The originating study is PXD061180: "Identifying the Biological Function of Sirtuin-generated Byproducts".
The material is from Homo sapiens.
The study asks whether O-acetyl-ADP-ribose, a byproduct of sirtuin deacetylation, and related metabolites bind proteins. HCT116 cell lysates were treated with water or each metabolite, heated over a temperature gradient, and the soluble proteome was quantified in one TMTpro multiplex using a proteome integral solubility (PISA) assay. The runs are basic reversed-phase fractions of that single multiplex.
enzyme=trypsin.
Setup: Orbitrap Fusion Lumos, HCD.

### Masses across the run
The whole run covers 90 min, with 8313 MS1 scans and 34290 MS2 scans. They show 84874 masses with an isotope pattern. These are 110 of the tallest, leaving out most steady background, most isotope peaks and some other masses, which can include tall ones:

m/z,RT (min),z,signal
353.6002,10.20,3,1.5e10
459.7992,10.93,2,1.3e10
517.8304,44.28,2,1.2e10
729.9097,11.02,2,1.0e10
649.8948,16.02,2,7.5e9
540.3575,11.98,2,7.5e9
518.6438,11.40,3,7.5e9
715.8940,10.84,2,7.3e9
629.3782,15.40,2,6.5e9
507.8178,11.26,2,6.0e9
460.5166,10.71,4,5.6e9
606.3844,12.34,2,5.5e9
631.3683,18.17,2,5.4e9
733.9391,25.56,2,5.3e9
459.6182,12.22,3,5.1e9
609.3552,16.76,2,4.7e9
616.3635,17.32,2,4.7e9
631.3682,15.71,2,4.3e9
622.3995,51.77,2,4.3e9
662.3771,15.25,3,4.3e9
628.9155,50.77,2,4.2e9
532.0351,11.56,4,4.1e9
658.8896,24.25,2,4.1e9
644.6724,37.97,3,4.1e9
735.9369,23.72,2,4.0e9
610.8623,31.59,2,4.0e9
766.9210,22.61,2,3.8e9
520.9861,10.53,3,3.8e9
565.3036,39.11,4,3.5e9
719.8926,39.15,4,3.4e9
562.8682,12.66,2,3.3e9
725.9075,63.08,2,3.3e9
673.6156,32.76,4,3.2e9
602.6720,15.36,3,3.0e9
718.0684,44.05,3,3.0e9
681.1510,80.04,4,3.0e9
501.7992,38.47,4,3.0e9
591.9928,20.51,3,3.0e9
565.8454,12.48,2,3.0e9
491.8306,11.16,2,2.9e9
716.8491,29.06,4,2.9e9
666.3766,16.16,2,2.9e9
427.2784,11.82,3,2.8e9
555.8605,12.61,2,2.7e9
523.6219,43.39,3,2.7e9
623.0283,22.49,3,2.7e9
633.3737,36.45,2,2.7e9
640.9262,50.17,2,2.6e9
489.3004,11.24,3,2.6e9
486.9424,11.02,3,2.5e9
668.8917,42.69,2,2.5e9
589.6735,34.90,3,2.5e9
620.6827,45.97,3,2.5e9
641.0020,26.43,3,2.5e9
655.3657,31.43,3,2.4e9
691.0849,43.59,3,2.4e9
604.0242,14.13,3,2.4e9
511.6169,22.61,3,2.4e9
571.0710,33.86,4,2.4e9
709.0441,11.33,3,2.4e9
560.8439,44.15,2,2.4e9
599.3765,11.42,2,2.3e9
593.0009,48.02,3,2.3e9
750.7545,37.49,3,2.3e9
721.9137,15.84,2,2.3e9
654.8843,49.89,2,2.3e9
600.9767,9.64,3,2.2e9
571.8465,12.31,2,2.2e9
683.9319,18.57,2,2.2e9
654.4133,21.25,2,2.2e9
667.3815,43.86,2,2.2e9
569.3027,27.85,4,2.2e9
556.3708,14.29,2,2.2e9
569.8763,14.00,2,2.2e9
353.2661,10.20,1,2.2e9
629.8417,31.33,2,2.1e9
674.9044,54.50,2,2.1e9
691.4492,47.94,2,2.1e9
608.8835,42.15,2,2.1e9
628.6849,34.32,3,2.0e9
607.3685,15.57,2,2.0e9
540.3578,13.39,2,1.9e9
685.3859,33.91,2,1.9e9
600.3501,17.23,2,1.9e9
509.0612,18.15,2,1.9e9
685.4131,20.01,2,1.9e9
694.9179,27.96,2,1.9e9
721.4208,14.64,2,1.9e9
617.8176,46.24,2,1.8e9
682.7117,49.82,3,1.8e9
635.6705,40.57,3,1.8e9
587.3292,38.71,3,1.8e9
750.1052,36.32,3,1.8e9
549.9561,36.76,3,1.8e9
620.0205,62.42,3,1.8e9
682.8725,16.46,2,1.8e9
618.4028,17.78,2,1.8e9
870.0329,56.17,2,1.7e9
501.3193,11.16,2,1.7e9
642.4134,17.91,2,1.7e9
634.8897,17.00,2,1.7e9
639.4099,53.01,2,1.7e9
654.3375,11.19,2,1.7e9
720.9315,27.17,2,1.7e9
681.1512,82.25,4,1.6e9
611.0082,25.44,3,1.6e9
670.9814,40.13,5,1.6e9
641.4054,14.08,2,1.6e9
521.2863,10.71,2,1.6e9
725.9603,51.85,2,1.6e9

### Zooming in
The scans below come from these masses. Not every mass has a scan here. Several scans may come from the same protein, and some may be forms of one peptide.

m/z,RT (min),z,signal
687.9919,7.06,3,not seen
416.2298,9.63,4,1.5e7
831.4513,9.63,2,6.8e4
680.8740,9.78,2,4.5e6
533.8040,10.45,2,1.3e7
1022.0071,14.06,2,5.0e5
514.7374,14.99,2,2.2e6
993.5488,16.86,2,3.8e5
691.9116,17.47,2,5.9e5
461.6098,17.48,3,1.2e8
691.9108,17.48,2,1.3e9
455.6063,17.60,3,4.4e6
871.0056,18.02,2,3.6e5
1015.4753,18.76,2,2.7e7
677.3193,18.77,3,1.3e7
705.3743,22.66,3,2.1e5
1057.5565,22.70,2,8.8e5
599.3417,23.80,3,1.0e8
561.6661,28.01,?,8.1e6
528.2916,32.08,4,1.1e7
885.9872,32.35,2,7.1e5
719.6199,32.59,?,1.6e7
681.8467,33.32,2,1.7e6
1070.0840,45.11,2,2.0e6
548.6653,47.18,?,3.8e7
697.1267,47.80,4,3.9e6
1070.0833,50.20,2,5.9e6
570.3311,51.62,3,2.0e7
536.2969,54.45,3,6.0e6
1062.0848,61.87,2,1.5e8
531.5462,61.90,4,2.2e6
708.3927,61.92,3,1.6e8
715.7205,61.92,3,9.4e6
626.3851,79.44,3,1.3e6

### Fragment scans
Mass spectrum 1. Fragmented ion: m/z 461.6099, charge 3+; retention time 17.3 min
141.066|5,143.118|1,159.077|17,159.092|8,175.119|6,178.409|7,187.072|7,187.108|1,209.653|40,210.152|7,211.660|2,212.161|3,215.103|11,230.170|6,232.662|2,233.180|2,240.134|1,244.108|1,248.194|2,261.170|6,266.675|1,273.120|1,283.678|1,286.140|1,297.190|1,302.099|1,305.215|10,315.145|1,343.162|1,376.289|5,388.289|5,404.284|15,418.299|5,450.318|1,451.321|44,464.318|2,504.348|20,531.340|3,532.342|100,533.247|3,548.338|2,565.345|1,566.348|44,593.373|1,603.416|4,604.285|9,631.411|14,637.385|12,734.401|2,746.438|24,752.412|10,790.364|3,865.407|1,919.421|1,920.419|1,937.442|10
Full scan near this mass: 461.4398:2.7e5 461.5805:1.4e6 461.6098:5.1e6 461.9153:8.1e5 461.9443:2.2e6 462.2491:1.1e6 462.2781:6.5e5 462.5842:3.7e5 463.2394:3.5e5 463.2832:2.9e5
Fragment ions:
* 451.321 = y1
* 566.348 = y2
* 283.678 = y2 2+
* 637.385 = y3
* 752.412 = y4
* 404.284 = b1
* 532.342 = b3
* 631.411 = b4
* 746.438 = b5
* 548.338 = y2-H2O
* 734.401 = y4-H2O
* 376.289 = a1
* 504.348 = a3
* 603.416 = a4
* 159.077 = int. DA-CO
* 187.072 = int. DA
* 187.108 = int. VD-CO
* 215.103 = int. VD
* 286.140 = int. AVD
* 302.099 = int. DAD
* 343.162 = int. GAVD
* 305.215 = cleaved tag
Proposed peptide: (tmtpro)-VGAVDADK(tmtpro)
Match probability: 0.99
Other contenders: none
Protein: Protein disulfide-isomerase A6 (PDIA6, Q15084)

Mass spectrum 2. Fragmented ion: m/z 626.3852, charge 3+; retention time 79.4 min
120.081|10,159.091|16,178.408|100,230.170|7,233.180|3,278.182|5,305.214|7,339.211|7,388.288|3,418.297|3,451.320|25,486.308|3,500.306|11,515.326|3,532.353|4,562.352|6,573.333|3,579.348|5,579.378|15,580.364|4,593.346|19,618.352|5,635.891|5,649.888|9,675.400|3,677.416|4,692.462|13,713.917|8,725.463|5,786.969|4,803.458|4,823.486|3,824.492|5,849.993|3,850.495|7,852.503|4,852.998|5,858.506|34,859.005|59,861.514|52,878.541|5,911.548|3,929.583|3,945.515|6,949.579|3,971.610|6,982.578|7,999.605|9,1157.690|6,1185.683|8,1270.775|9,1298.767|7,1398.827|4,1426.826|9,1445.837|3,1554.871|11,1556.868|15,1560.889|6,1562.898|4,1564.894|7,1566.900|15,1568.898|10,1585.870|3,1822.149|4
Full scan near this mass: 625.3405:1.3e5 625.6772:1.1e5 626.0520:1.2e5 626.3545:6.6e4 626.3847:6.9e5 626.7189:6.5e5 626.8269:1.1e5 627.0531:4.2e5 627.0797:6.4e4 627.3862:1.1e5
Fragment ions:
* 451.320 = y1
* 579.378 = y2
* 692.462 = y3
* 878.541 = y4
* 949.579 = y5
* 532.353 = b2
* 999.605 = b6
* 500.306 = b6 2+
* 1185.683 = b7
* 593.346 = b7 2+
* 1298.767 = b8
* 649.888 = b8 2+
* 1426.826 = b9
* 713.917 = b9 2+
* 562.352 = y2-NH3
* 861.514 = y4-NH3
* 515.326 = b2-NH3
* 725.463 = b4-NH3
* 911.548 = b5-NH3
* 982.578 = b6-NH3
* 971.610 = a6
* 1157.690 = a7
* 1270.775 = a8
* 1398.827 = a9
* 159.091 = immonium W
* 305.214 = cleaved tag
Proposed peptide: (tmtpro)-ARPLWAWLQK(tmtpro)
Match probability: 0.99
Other contenders: none
Protein: Reticulon-4 receptor (RTN4R, Q9BZR6)

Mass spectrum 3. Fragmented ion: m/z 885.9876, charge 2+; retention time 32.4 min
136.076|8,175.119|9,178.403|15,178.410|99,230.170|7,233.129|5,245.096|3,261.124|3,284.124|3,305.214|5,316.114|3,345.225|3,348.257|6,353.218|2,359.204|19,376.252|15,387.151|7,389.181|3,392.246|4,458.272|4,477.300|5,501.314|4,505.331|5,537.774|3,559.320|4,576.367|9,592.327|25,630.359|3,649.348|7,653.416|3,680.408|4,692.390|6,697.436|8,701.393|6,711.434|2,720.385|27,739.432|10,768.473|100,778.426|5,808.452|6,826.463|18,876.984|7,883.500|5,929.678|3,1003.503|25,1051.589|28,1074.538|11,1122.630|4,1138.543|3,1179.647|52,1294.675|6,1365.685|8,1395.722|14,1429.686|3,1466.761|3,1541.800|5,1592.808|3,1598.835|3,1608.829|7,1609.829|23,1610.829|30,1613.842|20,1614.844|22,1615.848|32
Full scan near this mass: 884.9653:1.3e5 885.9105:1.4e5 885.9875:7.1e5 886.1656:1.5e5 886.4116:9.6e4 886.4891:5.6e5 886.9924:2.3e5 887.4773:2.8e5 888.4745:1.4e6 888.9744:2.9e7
Fragment ions:
* 175.119 = y1
* 345.225 = y3
* 501.314 = y5
* 697.436 = y7
* 768.473 = y8
* 883.500 = y9
* 1051.589 = y11
* 1122.630 = y12
* 1179.647 = y13
* 1294.675 = y14
* 1395.722 = y15
* 376.252 = b1
* 477.300 = b2
* 592.327 = b3
* 649.348 = b4
* 720.385 = b5
* 1003.503 = b8
* 1074.538 = b9
* 680.408 = y7-NH3
* 348.257 = a1
* 692.390 = a5
* 876.984 = precursor-H2O 2+
* 284.124 = int. PAD
* 353.218 = int. PVGV
* 305.214 = cleaved tag
Proposed peptide: (tmtpro)-ATDGAPADAPVGVLGR
Match probability: 0.99
Other contenders: none
Protein: Protein Shroom2 (SHROOM2, Q13796)

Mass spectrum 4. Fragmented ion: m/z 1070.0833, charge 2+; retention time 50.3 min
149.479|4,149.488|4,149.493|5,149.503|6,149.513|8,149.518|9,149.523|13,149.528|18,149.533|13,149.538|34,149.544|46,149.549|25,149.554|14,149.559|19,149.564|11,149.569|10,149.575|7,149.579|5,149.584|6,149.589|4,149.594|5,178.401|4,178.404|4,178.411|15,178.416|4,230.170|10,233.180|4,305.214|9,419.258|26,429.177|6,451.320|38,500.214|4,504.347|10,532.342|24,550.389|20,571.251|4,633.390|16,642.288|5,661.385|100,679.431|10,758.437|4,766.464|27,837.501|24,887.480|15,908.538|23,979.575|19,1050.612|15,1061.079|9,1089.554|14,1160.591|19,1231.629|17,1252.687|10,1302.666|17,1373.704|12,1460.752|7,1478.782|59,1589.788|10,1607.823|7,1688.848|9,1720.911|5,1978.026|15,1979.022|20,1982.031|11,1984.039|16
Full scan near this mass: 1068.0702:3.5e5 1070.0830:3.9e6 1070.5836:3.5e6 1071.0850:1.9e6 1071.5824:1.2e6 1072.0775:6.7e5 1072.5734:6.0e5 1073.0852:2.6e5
Fragment ions:
* 451.320 = y1
* 550.389 = y2
* 679.431 = y3
* 766.464 = y4
* 837.501 = y5
* 908.538 = y6
* 979.575 = y7
* 1050.612 = y8
* 1252.687 = y9
* 1478.782 = y11
* 1607.823 = y12
* 1720.911 = y13
* 419.258 = b1
* 532.342 = b2
* 661.385 = b3
* 758.437 = b4
* 887.480 = b5
* 1089.554 = b6
* 1160.591 = b7
* 1231.629 = b8
* 1302.666 = b9
* 1373.704 = b10
* 1589.788 = b12
* 1688.848 = b13
* 504.347 = a2
* 633.390 = a3
* 1061.079 = precursor-H2O 2+
* 429.177 = int. PEW(ox)
* 500.214 = int. PEW(ox)A
* 571.251 = int. PEW(ox)AA
* 642.288 = int. PEW(ox)AAA
* 305.214 = cleaved tag
Proposed peptide: (tmtpro)-NLEPEW(ox)AAAASEVK(tmtpro)
Match probability: 0.90
Other contenders: none
Protein: Protein disulfide-isomerase A6 (PDIA6, Q15084)

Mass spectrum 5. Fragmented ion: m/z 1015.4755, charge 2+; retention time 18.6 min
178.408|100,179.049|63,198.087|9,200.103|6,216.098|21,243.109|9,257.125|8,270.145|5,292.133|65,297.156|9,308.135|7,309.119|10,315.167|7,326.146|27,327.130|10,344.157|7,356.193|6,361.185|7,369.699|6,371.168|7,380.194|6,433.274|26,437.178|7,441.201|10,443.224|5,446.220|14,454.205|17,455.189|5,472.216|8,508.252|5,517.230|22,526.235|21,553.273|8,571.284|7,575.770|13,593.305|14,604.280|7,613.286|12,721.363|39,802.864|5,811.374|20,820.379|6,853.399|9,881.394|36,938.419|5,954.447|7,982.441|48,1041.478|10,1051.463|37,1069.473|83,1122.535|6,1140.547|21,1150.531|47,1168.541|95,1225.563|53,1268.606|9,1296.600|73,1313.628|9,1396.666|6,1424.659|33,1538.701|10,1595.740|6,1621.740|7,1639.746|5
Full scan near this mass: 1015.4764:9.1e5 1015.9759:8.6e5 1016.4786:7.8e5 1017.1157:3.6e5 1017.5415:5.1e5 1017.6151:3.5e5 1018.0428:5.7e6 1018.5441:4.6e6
Fragment ions:
* 179.049 = y1
* 292.133 = y2
* 433.274 = b1
* 593.305 = b2
* 721.363 = b3
* 881.394 = b4
* 982.441 = b5
* 1069.473 = b6
* 1168.541 = b7
* 1225.563 = b8
* 1296.600 = b9
* 1424.659 = b10
* 1538.701 = b11
* 1639.746 = b12
* 1051.463 = b6-H2O
* 1150.531 = b7-H2O
* 1621.740 = b12-H2O
* 853.399 = a4
* 954.447 = a5
* 1041.478 = a6
* 1140.547 = a7
* 1268.606 = a9
* 1396.666 = a10
* 198.087 = int. NT-H2O
* 200.103 = int. AQ
* 216.098 = int. NT
* 243.109 = int. QN
* 257.125 = int. GAQ
* 297.156 = int. NTV-H2O
* 315.167 = int. NTV
* 326.146 = int. QNT-H2O
* 344.157 = int. QNT
* 356.193 = int. VGAQ
* 371.168 = int. GAQN
* 443.224 = int. QNTV
Proposed peptide: (tmtpro)-QC(cam)QC(cam)TSVGAQNTVIC(cam)
Match probability: 0.99
Other contenders: none
Protein: Epithelial cell adhesion molecule (EPCAM, P16422)

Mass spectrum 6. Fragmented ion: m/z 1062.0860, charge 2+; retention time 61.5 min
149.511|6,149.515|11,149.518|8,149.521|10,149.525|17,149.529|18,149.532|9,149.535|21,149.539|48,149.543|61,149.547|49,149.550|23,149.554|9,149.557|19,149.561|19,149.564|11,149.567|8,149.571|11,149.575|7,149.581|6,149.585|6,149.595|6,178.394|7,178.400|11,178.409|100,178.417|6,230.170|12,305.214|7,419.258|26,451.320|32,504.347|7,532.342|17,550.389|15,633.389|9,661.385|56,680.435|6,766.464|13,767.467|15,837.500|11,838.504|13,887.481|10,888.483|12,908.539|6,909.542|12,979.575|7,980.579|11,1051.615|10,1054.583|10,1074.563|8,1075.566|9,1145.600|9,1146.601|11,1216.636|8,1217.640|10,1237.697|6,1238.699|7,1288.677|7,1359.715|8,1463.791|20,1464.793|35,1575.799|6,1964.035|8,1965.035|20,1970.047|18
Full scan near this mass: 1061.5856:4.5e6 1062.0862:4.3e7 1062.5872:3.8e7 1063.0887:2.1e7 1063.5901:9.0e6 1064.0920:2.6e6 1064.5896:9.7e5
Relative to scan 4, the neutral mass is about 15.99 Da lighter. The peaks in common include that scan's b3, b5, y1, y2, y4, y5, y6 and y7.
Fragment ions:
* 451.320 = y1
* 550.389 = y2
* 766.464 = y4
* 837.500 = y5
* 908.539 = y6
* 979.575 = y7
* 419.258 = b1
* 532.342 = b2
* 661.385 = b3
* 887.481 = b5
* 504.347 = a2
* 633.389 = a3
* 305.214 = cleaved tag
Proposed peptide: (tmtpro)-NLEPEWAAAASEVK(tmtpro)
Match probability: 0.99
Other contenders: none
Protein: Protein disulfide-isomerase A6 (PDIA6, Q15084)

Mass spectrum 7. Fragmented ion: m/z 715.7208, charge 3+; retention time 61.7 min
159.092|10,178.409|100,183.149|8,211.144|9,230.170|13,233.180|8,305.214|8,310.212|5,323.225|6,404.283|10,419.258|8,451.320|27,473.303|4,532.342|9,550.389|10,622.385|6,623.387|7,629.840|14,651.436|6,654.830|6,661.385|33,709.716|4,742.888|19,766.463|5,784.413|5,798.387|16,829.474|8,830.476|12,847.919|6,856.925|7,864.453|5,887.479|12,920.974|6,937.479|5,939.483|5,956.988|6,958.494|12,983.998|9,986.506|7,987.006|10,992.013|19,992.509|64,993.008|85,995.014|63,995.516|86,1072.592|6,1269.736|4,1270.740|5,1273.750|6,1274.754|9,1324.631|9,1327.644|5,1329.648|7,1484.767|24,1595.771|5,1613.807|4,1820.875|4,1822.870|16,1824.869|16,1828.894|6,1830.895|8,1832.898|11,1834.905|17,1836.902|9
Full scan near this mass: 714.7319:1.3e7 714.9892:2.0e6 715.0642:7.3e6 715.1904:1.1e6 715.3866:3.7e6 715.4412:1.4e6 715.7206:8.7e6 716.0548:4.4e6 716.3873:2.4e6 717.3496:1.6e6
Against scan 6, the neutral mass is about 21.98 Da heavier. Recurring here: scan 6's b1, b2, b3, b5, y1 and y2.
Fragment ions:
* 451.320 = y1
* 550.389 = y2
* 1072.592 = y8
* 629.840 = y9 2+
* 1484.767 = y11
* 742.888 = y11 2+
* 1613.807 = y12
* 419.258 = b1
* 532.342 = b2
* 661.385 = b3
* 887.479 = b5
* 1595.771 = b12
* 709.716 = precursor-H2O 3+
* 159.092 = immonium W
* 305.214 = cleaved tag
Proposed peptide: (tmtpro)-NLEPEWAAAASEVK(tmtpro) plus a sodium ion in place of a proton (+21.982 Da), site not determined
Match probability: 0.90
Other contenders: none
Protein: Protein disulfide-isomerase A6 (PDIA6, Q15084)

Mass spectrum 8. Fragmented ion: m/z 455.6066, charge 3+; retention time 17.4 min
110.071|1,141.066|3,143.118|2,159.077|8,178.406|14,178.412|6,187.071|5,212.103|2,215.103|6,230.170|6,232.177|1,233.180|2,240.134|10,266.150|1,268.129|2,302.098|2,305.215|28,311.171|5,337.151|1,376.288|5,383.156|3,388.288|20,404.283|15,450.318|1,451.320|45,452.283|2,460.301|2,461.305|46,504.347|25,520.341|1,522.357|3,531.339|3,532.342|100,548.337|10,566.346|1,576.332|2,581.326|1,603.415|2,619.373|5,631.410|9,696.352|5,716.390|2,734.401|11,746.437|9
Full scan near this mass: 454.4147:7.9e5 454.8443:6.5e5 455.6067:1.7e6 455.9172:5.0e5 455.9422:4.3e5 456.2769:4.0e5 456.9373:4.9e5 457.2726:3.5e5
Compared with scan 1, the neutral mass is about 18.01 Da lighter. The peaks in common include that scan's b1, b3, b4, b5 and y1. Shifted by that mass: scan 1's y2 to 548.337, y3 to 619.373, y4 to 734.401.
Fragment ions:
* 451.320 = y1
* 548.337 = y2
* 619.373 = y3
* 734.401 = y4
* 404.283 = b1
* 461.305 = b2
* 532.342 = b3
* 631.410 = b4
* 746.437 = b5
* 716.390 = y4-H2O
* 376.288 = a1
* 504.347 = a3
* 603.415 = a4
* 159.077 = int. DA-CO
* 187.071 = int. DA
* 215.103 = int. VD
* 383.156 = int. VDAD(-h2o)
* 305.215 = cleaved tag
Proposed peptide: (tmtpro)-VGAVDAD(-h2o)K(tmtpro)
Match probability: 0.85
Other contenders: none
Protein: Protein disulfide-isomerase A6 (PDIA6, Q15084)

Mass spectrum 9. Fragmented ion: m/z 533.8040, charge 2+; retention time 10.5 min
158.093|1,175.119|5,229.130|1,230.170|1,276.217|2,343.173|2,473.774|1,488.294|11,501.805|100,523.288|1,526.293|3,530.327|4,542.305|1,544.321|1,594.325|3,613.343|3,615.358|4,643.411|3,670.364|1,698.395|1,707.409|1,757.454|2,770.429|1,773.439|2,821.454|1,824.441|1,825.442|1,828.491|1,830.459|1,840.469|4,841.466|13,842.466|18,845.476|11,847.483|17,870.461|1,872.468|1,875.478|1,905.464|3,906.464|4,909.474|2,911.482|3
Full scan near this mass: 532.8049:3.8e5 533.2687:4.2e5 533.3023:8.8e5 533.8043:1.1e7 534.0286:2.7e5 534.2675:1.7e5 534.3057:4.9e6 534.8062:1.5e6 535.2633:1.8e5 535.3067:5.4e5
Fragment ions:
* 175.119 = y1
* 544.321 = y5
* 615.358 = y6
* 523.288 = b2
* 594.325 = b3
* 707.409 = b4
* 821.454 = b5
* 158.093 = y1-NH3
* 229.130 = y2-NH3
* 343.173 = y3-NH3
* 530.327 = b3-CH4SO
* 643.411 = b4-CH4SO
* 757.454 = b5-CH4SO
* 828.491 = b6-CH4SO
* 501.805 = precursor-CH4SO 2+
Proposed peptide: (tmtpro)-M(ox)AAINAR
Match probability: 0.90
Other contenders: none
Protein: Protein disulfide-isomerase A6 (PDIA6, Q15084)

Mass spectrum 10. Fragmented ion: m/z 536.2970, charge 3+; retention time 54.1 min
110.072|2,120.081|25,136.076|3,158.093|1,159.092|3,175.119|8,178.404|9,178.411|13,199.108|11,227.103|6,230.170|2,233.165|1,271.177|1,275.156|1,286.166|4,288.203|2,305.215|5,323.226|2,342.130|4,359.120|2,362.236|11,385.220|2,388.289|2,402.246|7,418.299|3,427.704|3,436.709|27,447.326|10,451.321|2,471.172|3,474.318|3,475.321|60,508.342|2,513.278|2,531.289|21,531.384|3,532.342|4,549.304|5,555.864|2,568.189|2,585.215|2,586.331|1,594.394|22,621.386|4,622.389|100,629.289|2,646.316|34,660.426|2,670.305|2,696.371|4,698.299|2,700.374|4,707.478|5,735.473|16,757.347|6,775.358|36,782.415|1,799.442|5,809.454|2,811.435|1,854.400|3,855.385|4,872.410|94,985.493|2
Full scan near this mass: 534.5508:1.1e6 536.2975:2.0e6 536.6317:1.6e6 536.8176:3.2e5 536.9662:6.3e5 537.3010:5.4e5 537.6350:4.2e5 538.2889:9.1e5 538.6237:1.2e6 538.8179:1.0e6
Fragment ions:
* 175.119 = y1
* 288.203 = y2
* 402.246 = y3
* 531.289 = y4
* 646.316 = y5
* 775.358 = y6
* 872.410 = y7
* 436.709 = y7 2+
* 985.493 = y8
* 362.236 = b1
* 475.321 = b2
* 622.389 = b3
* 735.473 = b4
* 158.093 = y1-NH3
* 271.177 = y2-NH3
* 385.220 = y3-NH3
* 513.278 = y4-H2O
* 629.289 = y5-NH3
* 757.347 = y6-H2O
* 854.400 = y7-H2O
* 855.385 = y7-NH3
* 427.704 = y7-H2O 2+
* 447.326 = a2
* 594.394 = a3
* 707.478 = a4
* 199.108 = int. PE-CO
* 227.103 = int. PE
* 342.130 = int. PED
* 359.120 = int. DEN
* 471.172 = int. PEDE
* 585.215 = int. PEDEN
* 698.299 = int. PEDENL
* 120.081 = immonium F
* 305.215 = cleaved tag
Proposed peptide: (tmtpro)-GLFLPEDENLR
Match probability: 0.99
Other contenders: none
Protein: Aspartyl/asparaginyl beta-hydroxylase (ASPH, Q12797)

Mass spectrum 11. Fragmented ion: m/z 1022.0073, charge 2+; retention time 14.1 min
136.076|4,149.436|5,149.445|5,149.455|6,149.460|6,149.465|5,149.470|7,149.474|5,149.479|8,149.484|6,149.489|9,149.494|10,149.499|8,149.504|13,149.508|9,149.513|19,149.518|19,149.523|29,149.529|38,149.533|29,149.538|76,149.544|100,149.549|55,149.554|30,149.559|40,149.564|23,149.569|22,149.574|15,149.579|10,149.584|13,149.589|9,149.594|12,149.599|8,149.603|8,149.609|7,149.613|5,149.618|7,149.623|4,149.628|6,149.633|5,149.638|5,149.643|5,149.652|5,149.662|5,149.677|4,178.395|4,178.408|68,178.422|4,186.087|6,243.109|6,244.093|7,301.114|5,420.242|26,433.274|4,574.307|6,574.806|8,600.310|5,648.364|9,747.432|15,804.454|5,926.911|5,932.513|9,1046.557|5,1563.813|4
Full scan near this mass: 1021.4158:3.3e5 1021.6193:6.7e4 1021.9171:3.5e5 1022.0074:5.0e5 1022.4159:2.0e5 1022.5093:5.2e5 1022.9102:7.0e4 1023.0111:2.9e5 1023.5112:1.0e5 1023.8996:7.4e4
Fragment ions:
* 433.274 = b1
* 648.364 = b3
* 747.432 = b4
* 804.454 = b5
* 932.513 = b6
* 1046.557 = b7
* 243.109 = y2-H2O
* 244.093 = y2-NH3
* 301.114 = y3-NH3
* 136.076 = immonium Y
Proposed peptide: (tmtpro)-QTNVGQNTSVSAAYGQN
Match probability: 0.85
Other contenders: none
Protein: Mastermind-like protein 1 (MAML1, Q92585)

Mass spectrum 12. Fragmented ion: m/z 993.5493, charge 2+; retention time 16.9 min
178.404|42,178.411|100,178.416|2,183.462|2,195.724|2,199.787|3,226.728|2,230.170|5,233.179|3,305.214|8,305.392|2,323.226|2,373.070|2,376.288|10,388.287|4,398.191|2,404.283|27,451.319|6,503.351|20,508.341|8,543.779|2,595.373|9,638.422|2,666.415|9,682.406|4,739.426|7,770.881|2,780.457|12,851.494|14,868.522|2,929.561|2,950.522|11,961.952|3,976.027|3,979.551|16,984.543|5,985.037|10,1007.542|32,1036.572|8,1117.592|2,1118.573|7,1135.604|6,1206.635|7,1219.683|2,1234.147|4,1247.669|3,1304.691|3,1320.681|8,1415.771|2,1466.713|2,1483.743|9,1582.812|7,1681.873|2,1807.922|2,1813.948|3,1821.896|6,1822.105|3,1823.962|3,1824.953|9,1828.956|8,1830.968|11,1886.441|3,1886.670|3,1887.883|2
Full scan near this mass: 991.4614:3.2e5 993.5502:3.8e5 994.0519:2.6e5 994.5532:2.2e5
Fragment ions:
* 451.319 = y1
* 508.341 = y2
* 595.373 = y3
* 682.406 = y4
* 739.426 = y5
* 950.522 = y7
* 1007.542 = y8
* 1135.604 = y9
* 1206.635 = y10
* 1320.681 = y11
* 1483.743 = y12
* 1582.812 = y13
* 404.283 = b1
* 503.351 = b2
* 666.415 = b3
* 780.457 = b4
* 851.494 = b5
* 979.551 = b6
* 1036.572 = b7
* 1247.669 = b9
* 1304.691 = b10
* 1117.592 = y9-H2O
* 1118.573 = y9-NH3
* 1466.713 = y12-NH3
* 376.288 = a1
* 638.422 = a3
* 984.543 = precursor-H2O 2+
* 985.037 = precursor-NH3 2+
* 305.214 = cleaved tag
Proposed peptide: (tmtpro)-VVYNAQGPNGSSGK(tmtpro)
Match probability: 0.99
Other contenders: none
Protein: Ras-related protein Rab-27B (RAB27B, O00194)

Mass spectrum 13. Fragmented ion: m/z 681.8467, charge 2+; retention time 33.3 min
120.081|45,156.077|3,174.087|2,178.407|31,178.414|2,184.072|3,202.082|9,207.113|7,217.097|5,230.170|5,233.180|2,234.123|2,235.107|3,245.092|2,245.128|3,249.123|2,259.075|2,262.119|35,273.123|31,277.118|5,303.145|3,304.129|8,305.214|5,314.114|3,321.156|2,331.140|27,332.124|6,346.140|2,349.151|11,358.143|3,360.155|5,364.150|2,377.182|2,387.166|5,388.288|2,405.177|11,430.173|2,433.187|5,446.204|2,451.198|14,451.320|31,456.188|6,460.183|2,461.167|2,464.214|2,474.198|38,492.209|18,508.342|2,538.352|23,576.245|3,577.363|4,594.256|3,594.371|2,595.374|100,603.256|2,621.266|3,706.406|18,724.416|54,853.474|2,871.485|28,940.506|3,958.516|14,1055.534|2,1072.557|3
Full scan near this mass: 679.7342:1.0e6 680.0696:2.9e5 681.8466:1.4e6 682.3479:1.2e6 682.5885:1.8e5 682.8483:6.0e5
Fragment ions:
* 451.320 = y1
* 538.352 = y2
* 595.374 = y3
* 724.416 = y4
* 871.485 = y5
* 958.516 = y6
* 1072.557 = y7
* 405.177 = b3
* 492.209 = b4
* 577.363 = y3-H2O
* 706.406 = y4-H2O
* 853.474 = y5-H2O
* 940.506 = y6-H2O
* 1055.534 = y7-NH3
* 273.123 = b2-H2O
* 387.166 = b3-H2O
* 474.198 = b4-H2O
* 621.266 = b5-H2O
* 377.182 = a3
* 464.214 = a4
* 174.087 = int. NS-CO
* 184.072 = int. NS-H2O
* 202.082 = int. NS
* 207.113 = int. SF-CO
* 217.097 = int. SF-H2O
* 234.123 = int. FN-CO
* 235.107 = int. SF
* 249.123 = int. FE-CO
* 262.119 = int. FN
* 277.118 = int. FE
* 331.140 = int. FNS-H2O
* 346.140 = int. SFE-H2O
* 349.151 = int. FNS
* 364.150 = int. SFE
* 120.081 = immonium F
* 305.214 = cleaved tag
Proposed peptide: (ac)-TFNSFEGSK(tmtpro)
Match probability: 0.99
Other contenders: none
Protein: E3 ubiquitin-protein ligase XIAP (XIAP, P98170)

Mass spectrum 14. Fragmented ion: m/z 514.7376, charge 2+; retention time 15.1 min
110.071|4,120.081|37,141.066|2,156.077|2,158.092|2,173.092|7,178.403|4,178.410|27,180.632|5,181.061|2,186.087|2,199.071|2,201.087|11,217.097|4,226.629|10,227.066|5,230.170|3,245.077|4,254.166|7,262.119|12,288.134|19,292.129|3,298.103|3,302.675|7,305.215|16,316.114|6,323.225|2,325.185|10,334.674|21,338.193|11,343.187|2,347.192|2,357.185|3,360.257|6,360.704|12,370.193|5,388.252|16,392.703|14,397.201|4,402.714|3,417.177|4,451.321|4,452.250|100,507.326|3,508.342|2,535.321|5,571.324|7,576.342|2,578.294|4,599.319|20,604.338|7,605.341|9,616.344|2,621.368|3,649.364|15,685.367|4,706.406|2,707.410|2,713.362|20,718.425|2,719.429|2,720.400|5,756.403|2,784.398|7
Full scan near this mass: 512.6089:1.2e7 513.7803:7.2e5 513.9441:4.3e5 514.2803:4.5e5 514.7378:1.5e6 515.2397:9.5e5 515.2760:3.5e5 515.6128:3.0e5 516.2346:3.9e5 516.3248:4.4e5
Fragment ions: no ion series assigned
Proposed peptide: no reliable match

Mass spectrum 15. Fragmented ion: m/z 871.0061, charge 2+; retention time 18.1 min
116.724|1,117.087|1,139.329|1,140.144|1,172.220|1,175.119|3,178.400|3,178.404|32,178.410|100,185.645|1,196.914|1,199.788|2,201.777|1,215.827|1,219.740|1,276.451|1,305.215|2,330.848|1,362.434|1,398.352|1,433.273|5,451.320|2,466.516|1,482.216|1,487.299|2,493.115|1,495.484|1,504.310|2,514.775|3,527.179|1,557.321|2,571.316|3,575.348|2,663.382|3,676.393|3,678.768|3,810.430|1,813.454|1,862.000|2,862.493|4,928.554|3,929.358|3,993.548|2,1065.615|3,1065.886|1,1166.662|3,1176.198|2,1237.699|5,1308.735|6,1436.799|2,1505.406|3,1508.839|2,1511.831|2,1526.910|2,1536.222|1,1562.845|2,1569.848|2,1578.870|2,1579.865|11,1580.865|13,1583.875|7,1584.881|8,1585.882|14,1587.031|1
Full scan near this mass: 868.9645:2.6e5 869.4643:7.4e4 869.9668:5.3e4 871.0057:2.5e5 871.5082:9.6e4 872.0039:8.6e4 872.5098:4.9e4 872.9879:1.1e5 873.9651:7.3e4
Fragment ions:
* 175.119 = y1
* 487.299 = y4
* 928.554 = y8
* 1065.615 = y9
* 1166.662 = y10
* 1237.699 = y11
* 1308.735 = y12
* 433.273 = b1
* 504.310 = b2
* 575.348 = b3
* 676.393 = b4
* 813.454 = b5
* 514.775 = b7 2+
* 571.316 = b8 2+
* 663.382 = b10 2+
* 862.000 = precursor-H2O 2+
* 862.493 = precursor-NH3 2+
* 305.215 = cleaved tag
Proposed peptide: (tmtpro)-QAATHTNIIALQR
Match probability: 0.99
Other contenders: none
Protein: Very large A-kinase anchor protein (CRYBG3, Q68DQ2)

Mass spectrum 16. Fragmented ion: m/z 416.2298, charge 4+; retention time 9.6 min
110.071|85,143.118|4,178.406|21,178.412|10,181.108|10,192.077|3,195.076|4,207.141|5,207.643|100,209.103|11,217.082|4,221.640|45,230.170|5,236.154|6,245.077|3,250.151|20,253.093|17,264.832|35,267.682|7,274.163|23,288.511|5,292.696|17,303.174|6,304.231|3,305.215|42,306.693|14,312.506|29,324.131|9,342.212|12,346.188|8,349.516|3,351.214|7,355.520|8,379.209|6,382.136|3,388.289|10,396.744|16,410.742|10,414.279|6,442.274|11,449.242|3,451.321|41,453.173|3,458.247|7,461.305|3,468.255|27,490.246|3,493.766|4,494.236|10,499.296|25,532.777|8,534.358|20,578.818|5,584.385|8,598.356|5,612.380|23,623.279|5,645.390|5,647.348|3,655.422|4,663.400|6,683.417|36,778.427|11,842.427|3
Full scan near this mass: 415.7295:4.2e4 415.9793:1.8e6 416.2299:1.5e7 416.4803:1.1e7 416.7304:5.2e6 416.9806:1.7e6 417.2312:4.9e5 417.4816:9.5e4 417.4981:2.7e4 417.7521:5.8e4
Fragment ions:
* 451.321 = y1
* 598.356 = y2
* 842.427 = y4
* 490.246 = y5 2+
* 442.274 = b1
* 221.640 = b1 2+
* 499.296 = b2
* 250.151 = b2 2+
* 612.380 = b3
* 306.693 = b3 2+
* 683.417 = b4
* 342.212 = b4 2+
* 410.742 = b5 2+
* 274.163 = b5 3+
* 468.255 = b6 2+
* 312.506 = b6 3+
* 532.777 = b7 2+
* 355.520 = b7 3+
* 534.358 = y2-CH4SO
* 663.400 = y3-CH4SO
* 778.427 = y4-CH4SO
* 458.247 = y5-CH4SO 2+
* 414.279 = a1
* 584.385 = a3
* 655.422 = a4
* 181.108 = int. AH-CO
* 209.103 = int. AH
* 217.082 = int. DE-CO
* 245.077 = int. DE
* 253.093 = int. HD
* 324.131 = int. AHD
* 379.209 = int. GLAH
* 382.136 = int. HDE
* 453.173 = int. AHDE
* 110.071 = immonium H
* 305.215 = cleaved tag
Proposed peptide: (tmtpro)-HGLAHDEM(ox)K(tmtpro)
Match probability: 0.99
Other contenders: none
Protein: Thyroid hormone receptor-associated protein 3 (THRAP3, Q9Y2W1)

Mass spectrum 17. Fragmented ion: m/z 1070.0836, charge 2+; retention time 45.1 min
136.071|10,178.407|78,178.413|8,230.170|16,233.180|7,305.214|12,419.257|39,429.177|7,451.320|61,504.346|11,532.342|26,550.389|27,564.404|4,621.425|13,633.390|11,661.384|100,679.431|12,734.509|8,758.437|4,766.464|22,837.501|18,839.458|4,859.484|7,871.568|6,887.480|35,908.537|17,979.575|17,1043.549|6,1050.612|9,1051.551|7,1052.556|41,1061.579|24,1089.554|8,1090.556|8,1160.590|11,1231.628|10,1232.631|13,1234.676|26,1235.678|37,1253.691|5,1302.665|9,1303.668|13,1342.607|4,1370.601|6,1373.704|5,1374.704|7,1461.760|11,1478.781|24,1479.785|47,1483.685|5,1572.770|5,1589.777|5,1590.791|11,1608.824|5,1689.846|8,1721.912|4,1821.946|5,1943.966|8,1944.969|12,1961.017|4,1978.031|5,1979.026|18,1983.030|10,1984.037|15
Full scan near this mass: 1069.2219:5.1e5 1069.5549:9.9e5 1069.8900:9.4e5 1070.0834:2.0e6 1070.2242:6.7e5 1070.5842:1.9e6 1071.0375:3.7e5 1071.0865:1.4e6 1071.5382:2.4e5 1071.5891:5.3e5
Same precursor as scan 4, but 5 min earlier. Recurring here: that scan's y2, y3, y4, y5, y6, y7, y8 and y11.
Fragment ions:
* 451.320 = y1
* 550.389 = y2
* 679.431 = y3
* 766.464 = y4
* 837.501 = y5
* 908.537 = y6
* 979.575 = y7
* 1050.612 = y8
* 1478.781 = y11
* 419.257 = b1
* 532.342 = b2
* 661.384 = b3
* 758.437 = b4
* 887.480 = b5
* 1089.554 = b6
* 1160.590 = b7
* 1231.628 = b8
* 1302.665 = b9
* 1373.704 = b10
* 1589.777 = b12
* 1234.676 = y9-H2O
* 1461.760 = y11-NH3
* 1590.791 = y12-NH3
* 504.346 = a2
* 633.390 = a3
* 859.484 = a5
* 1061.579 = precursor-NH3 2+
* 429.177 = int. PEW(ox)
* 305.214 = cleaved tag
* 1090.556 = b6 isotope
* 1232.631 = b8 isotope
* 1235.678 = y9-H2O isotope
* 1303.668 = b9 isotope
* 1374.704 = b10 isotope
Proposed peptide: (tmtpro)-NLEPEW(ox)AAAASEVK(tmtpro)
Match probability: 0.90
Other contenders: none
Protein: Protein disulfide-isomerase A6 (PDIA6, Q15084)

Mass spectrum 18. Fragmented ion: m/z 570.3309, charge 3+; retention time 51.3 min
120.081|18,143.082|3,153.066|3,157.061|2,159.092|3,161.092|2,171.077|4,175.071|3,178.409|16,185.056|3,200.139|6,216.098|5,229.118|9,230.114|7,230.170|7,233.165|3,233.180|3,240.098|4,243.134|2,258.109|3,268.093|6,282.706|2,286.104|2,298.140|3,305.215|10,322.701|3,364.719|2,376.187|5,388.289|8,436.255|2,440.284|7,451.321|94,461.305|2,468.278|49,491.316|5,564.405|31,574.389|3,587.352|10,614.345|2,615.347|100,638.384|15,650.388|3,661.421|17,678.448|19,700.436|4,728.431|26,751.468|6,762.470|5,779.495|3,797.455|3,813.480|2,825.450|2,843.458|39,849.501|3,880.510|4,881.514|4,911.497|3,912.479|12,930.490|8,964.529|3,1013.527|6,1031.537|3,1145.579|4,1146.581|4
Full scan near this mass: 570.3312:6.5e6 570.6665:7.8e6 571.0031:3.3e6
Fragment ions:
* 451.321 = y1
* 564.405 = y2
* 282.706 = y2 2+
* 678.448 = y3
* 779.495 = y4
* 468.278 = b1
* 615.347 = b2
* 728.431 = b3
* 843.458 = b4
* 930.490 = b5
* 1031.537 = b6
* 1145.579 = b7
* 661.421 = y3-NH3
* 762.470 = y4-NH3
* 849.501 = y5-NH3
* 964.529 = y6-NH3
* 825.450 = b4-H2O
* 912.479 = b5-H2O
* 1013.527 = b6-H2O
* 440.284 = a1
* 587.352 = a2
* 700.436 = a3
* 216.098 = int. TN
* 229.118 = int. ID
* 376.187 = int. FID
* 120.081 = immonium F
* 305.215 = cleaved tag
* 1146.581 = b7 isotope
Proposed peptide: (tmtpro)-YFIDSTNLK(tmtpro)
Match probability: 0.99
Other contenders: none
Protein: Zinc finger protein 593 (ZNF593, O00488)

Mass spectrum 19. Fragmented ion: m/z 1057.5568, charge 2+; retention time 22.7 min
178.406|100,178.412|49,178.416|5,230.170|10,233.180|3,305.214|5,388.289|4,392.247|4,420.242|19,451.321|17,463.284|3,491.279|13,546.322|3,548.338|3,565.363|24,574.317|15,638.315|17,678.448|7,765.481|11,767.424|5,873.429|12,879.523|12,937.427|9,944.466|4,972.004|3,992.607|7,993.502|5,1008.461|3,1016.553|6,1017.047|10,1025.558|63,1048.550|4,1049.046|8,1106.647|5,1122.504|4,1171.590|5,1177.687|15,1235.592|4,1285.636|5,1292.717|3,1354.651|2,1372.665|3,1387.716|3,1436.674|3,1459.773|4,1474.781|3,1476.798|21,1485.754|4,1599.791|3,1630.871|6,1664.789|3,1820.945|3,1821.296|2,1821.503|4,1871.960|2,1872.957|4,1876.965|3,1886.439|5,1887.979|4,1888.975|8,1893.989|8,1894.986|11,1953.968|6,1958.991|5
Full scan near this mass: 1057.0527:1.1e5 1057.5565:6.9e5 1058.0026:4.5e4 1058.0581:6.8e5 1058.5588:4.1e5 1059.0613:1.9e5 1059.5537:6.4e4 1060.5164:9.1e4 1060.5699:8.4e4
Fragment ions:
* 451.321 = y1
* 565.363 = y2
* 678.448 = y3
* 765.481 = y4
* 879.523 = y5
* 992.607 = y6
* 1106.647 = y7
* 1177.687 = y8
* 1292.717 = y9
* 1476.798 = y11
* 420.242 = b1
* 491.279 = b2
* 638.315 = b3
* 937.427 = b6
* 1008.461 = b7
* 1122.504 = b8
* 1235.592 = b9
* 1436.674 = b11
* 548.338 = y2-NH3
* 1459.773 = y11-NH3
* 1630.871 = y13-CH4SO
* 574.317 = b3-CH4SO
* 873.429 = b6-CH4SO
* 944.466 = b7-CH4SO
* 1171.590 = b9-CH4SO
* 1285.636 = b10-CH4SO
* 1372.665 = b11-CH4SO
* 1485.754 = b12-CH4SO
* 1599.791 = b13-CH4SO
* 392.247 = a1
* 463.284 = a2
* 1025.558 = precursor-CH4SO 2+
* 1048.550 = precursor-H2O 2+
* 1049.046 = precursor-NH3 2+
* 305.214 = cleaved tag
Proposed peptide: (tmtpro)-DAM(ox)PSDANLNSINK(tmtpro)
Match probability: 0.99
Other contenders: none
Protein: Protein phosphatase 3 catalytic subunit alpha (PPP3CA, Q08209)

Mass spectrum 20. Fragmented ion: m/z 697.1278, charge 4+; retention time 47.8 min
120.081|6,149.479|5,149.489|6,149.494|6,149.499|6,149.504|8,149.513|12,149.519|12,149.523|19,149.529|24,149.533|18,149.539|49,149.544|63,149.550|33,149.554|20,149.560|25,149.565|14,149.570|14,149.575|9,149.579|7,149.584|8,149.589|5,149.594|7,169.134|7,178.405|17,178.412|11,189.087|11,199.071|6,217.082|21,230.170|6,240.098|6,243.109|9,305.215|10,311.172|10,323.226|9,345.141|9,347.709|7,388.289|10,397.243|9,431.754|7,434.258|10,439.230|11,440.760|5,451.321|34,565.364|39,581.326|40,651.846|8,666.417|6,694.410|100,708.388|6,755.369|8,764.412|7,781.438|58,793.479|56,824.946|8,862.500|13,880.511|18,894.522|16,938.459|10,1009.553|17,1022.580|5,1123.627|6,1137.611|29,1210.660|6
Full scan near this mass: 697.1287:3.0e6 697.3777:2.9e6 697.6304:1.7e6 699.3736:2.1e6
Fragment ions:
* 451.321 = y1
* 565.364 = y2
* 347.709 = y3 2+
* 781.438 = y4
* 894.522 = y5
* 1022.580 = y6
* 1123.627 = y7
* 1210.660 = y8
* 824.946 = y12 2+
* 434.258 = b1
* 581.326 = b2
* 694.410 = b3
* 793.479 = b4
* 880.511 = b5
* 1009.553 = b6
* 1137.611 = b7
* 764.412 = y4-NH3
* 862.500 = b5-H2O
* 666.417 = a3
* 189.087 = int. ST
* 199.071 = int. SE-H2O
* 217.082 = int. SE
* 243.109 = int. NQ
* 311.172 = int. PVN
* 345.141 = int. SEQ
* 439.230 = int. QPVN
* 120.081 = immonium F
* 305.215 = cleaved tag
Proposed peptide: (tmtpro)-EFLVSEQPVNQSTQISENK(tmtpro)
Match probability: 0.99
Other contenders: none
Protein: Very large A-kinase anchor protein (CRYBG3, Q68DQ2)

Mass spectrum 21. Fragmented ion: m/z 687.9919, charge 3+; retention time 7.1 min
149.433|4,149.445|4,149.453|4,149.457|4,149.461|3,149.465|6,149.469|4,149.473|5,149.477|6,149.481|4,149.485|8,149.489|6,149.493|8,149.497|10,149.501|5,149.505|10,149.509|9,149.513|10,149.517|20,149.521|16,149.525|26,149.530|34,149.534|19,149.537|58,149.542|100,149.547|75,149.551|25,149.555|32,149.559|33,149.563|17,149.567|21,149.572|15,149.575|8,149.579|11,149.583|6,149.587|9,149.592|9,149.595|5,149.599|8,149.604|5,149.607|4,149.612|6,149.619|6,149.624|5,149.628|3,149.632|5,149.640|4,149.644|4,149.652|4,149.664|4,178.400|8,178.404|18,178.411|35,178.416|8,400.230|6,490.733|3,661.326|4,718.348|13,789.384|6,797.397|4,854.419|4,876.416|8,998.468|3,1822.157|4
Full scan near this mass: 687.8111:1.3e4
Fragment ions:
* 400.230 = y4
* 661.326 = y7
* 718.348 = y8
* 789.384 = y9
* 876.416 = y10
* 797.397 = b6
* 854.419 = b7
* 998.468 = b9
Proposed peptide: (tmtpro)-SSSSGSGSGSTSAGSSSPGAR
Match probability: 0.90
Other contenders: none
Protein: Aspartyl/asparaginyl beta-hydroxylase (ASPH, Q12797)

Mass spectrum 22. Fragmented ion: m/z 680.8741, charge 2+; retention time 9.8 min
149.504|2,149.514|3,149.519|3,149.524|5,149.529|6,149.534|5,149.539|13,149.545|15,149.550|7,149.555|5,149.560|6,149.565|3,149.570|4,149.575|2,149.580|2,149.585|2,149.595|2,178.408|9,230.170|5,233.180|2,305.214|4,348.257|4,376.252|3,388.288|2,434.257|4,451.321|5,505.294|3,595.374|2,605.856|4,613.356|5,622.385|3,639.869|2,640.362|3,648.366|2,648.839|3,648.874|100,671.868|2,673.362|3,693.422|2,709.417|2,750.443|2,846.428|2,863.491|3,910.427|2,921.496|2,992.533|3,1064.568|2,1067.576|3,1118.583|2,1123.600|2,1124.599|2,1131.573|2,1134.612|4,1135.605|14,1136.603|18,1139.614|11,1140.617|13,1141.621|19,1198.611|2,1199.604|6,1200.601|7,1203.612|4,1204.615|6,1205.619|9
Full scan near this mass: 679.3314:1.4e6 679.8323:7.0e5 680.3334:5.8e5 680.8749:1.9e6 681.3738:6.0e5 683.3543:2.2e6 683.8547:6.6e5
Fragment ions:
* 451.321 = y1
* 595.374 = y3
* 709.417 = y4
* 376.252 = b1
* 505.294 = b2
* 910.427 = b6
* 921.496 = y6-CH4SO
* 846.428 = b6-CH4SO
* 348.257 = a1
* 648.874 = precursor-CH4SO 2+
* 671.868 = precursor-H2O 2+
* 305.214 = cleaved tag
Proposed peptide: (tmtpro)-AEM(ox)NGSK(tmtpro)
Match probability: 0.90
Other contenders: none
Protein: Epithelial cell adhesion molecule (EPCAM, P16422)

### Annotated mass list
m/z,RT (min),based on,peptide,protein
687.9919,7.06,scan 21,(tmtpro)-SSSSGSGSGSTSAGSSSPGAR,ASPH
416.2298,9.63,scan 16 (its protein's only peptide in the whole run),(tmtpro)-HGLAHDEM(ox)K(tmtpro),THRAP3 (rests on one peptide)
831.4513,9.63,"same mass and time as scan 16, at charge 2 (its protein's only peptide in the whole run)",(tmtpro)-HGLAHDEM(ox)K(tmtpro),THRAP3 (rests on one peptide)
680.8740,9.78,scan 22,(tmtpro)-AEM(ox)NGSK(tmtpro),EPCAM
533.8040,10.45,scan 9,(tmtpro)-M(ox)AAINAR,PDIA6
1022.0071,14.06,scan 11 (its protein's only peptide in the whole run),(tmtpro)-QTNVGQNTSVSAAYGQN,MAML1 (rests on one peptide)
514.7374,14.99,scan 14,unlabelled,-
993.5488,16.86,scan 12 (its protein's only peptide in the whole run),(tmtpro)-VVYNAQGPNGSSGK(tmtpro),RAB27B (rests on one peptide)
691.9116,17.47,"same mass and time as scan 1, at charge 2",(tmtpro)-VGAVDADK(tmtpro),PDIA6
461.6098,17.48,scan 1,(tmtpro)-VGAVDADK(tmtpro),PDIA6
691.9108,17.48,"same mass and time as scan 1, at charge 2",(tmtpro)-VGAVDADK(tmtpro),PDIA6
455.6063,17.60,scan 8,(tmtpro)-VGAVDAD(-h2o)K(tmtpro),PDIA6
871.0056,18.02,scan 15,(tmtpro)-QAATHTNIIALQR,CRYBG3
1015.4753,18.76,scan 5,(tmtpro)-QC(cam)QC(cam)TSVGAQNTVIC(cam),EPCAM
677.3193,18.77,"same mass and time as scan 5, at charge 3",(tmtpro)-QC(cam)QC(cam)TSVGAQNTVIC(cam),EPCAM
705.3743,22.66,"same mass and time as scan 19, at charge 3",(tmtpro)-DAM(ox)PSDANLNSINK(tmtpro),PPP3CA
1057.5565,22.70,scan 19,(tmtpro)-DAM(ox)PSDANLNSINK(tmtpro),PPP3CA
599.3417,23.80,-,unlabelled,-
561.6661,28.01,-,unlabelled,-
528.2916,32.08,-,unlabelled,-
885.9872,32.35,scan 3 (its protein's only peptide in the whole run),(tmtpro)-ATDGAPADAPVGVLGR,SHROOM2 (rests on one peptide)
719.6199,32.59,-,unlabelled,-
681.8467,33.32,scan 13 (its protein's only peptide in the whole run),(ac)-TFNSFEGSK(tmtpro),XIAP (rests on one peptide)
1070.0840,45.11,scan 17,(tmtpro)-NLEPEW(ox)AAAASEVK(tmtpro),PDIA6
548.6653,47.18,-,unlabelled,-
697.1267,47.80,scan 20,(tmtpro)-EFLVSEQPVNQSTQISENK(tmtpro),CRYBG3
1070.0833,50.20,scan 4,(tmtpro)-NLEPEW(ox)AAAASEVK(tmtpro),PDIA6
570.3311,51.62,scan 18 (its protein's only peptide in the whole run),(tmtpro)-YFIDSTNLK(tmtpro),ZNF593 (rests on one peptide)
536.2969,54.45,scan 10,(tmtpro)-GLFLPEDENLR,ASPH
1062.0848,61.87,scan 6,(tmtpro)-NLEPEWAAAASEVK(tmtpro),PDIA6
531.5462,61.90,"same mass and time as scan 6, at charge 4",(tmtpro)-NLEPEWAAAASEVK(tmtpro),PDIA6
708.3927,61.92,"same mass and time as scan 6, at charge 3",(tmtpro)-NLEPEWAAAASEVK(tmtpro),PDIA6
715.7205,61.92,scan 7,(tmtpro)-NLEPEWAAAASEVK(tmtpro) with a sodium ion in place of a proton (+21.982 Da); the site is not settled,PDIA6
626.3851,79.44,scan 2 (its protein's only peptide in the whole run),(tmtpro)-ARPLWAWLQK(tmtpro),RTN4R (rests on one peptide)

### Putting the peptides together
- Scans 1, 4, 6, 7, 8, 9 and 17: 3 peptides of Protein disulfide-isomerase A6 (PDIA6, Q15084). These scans cover residues 78-85, 195-208 and 359-365 of its 440 residues.
- Scans 5 and 22: 2 peptides of Epithelial cell adhesion molecule (EPCAM, P16422). These scans cover residues 45-59 and 71-77 of its 314 residues.
- Scans 10 and 21: 2 peptides of Aspartyl/asparaginyl beta-hydroxylase (ASPH, Q12797). These scans cover residues 13-33 and 610-620 of its 758 residues.
- Scans 15 and 20: 2 peptides of Very large A-kinase anchor protein (CRYBG3, Q68DQ2). These scans cover residues 486-498 and 1357-1375 of its 2970 residues.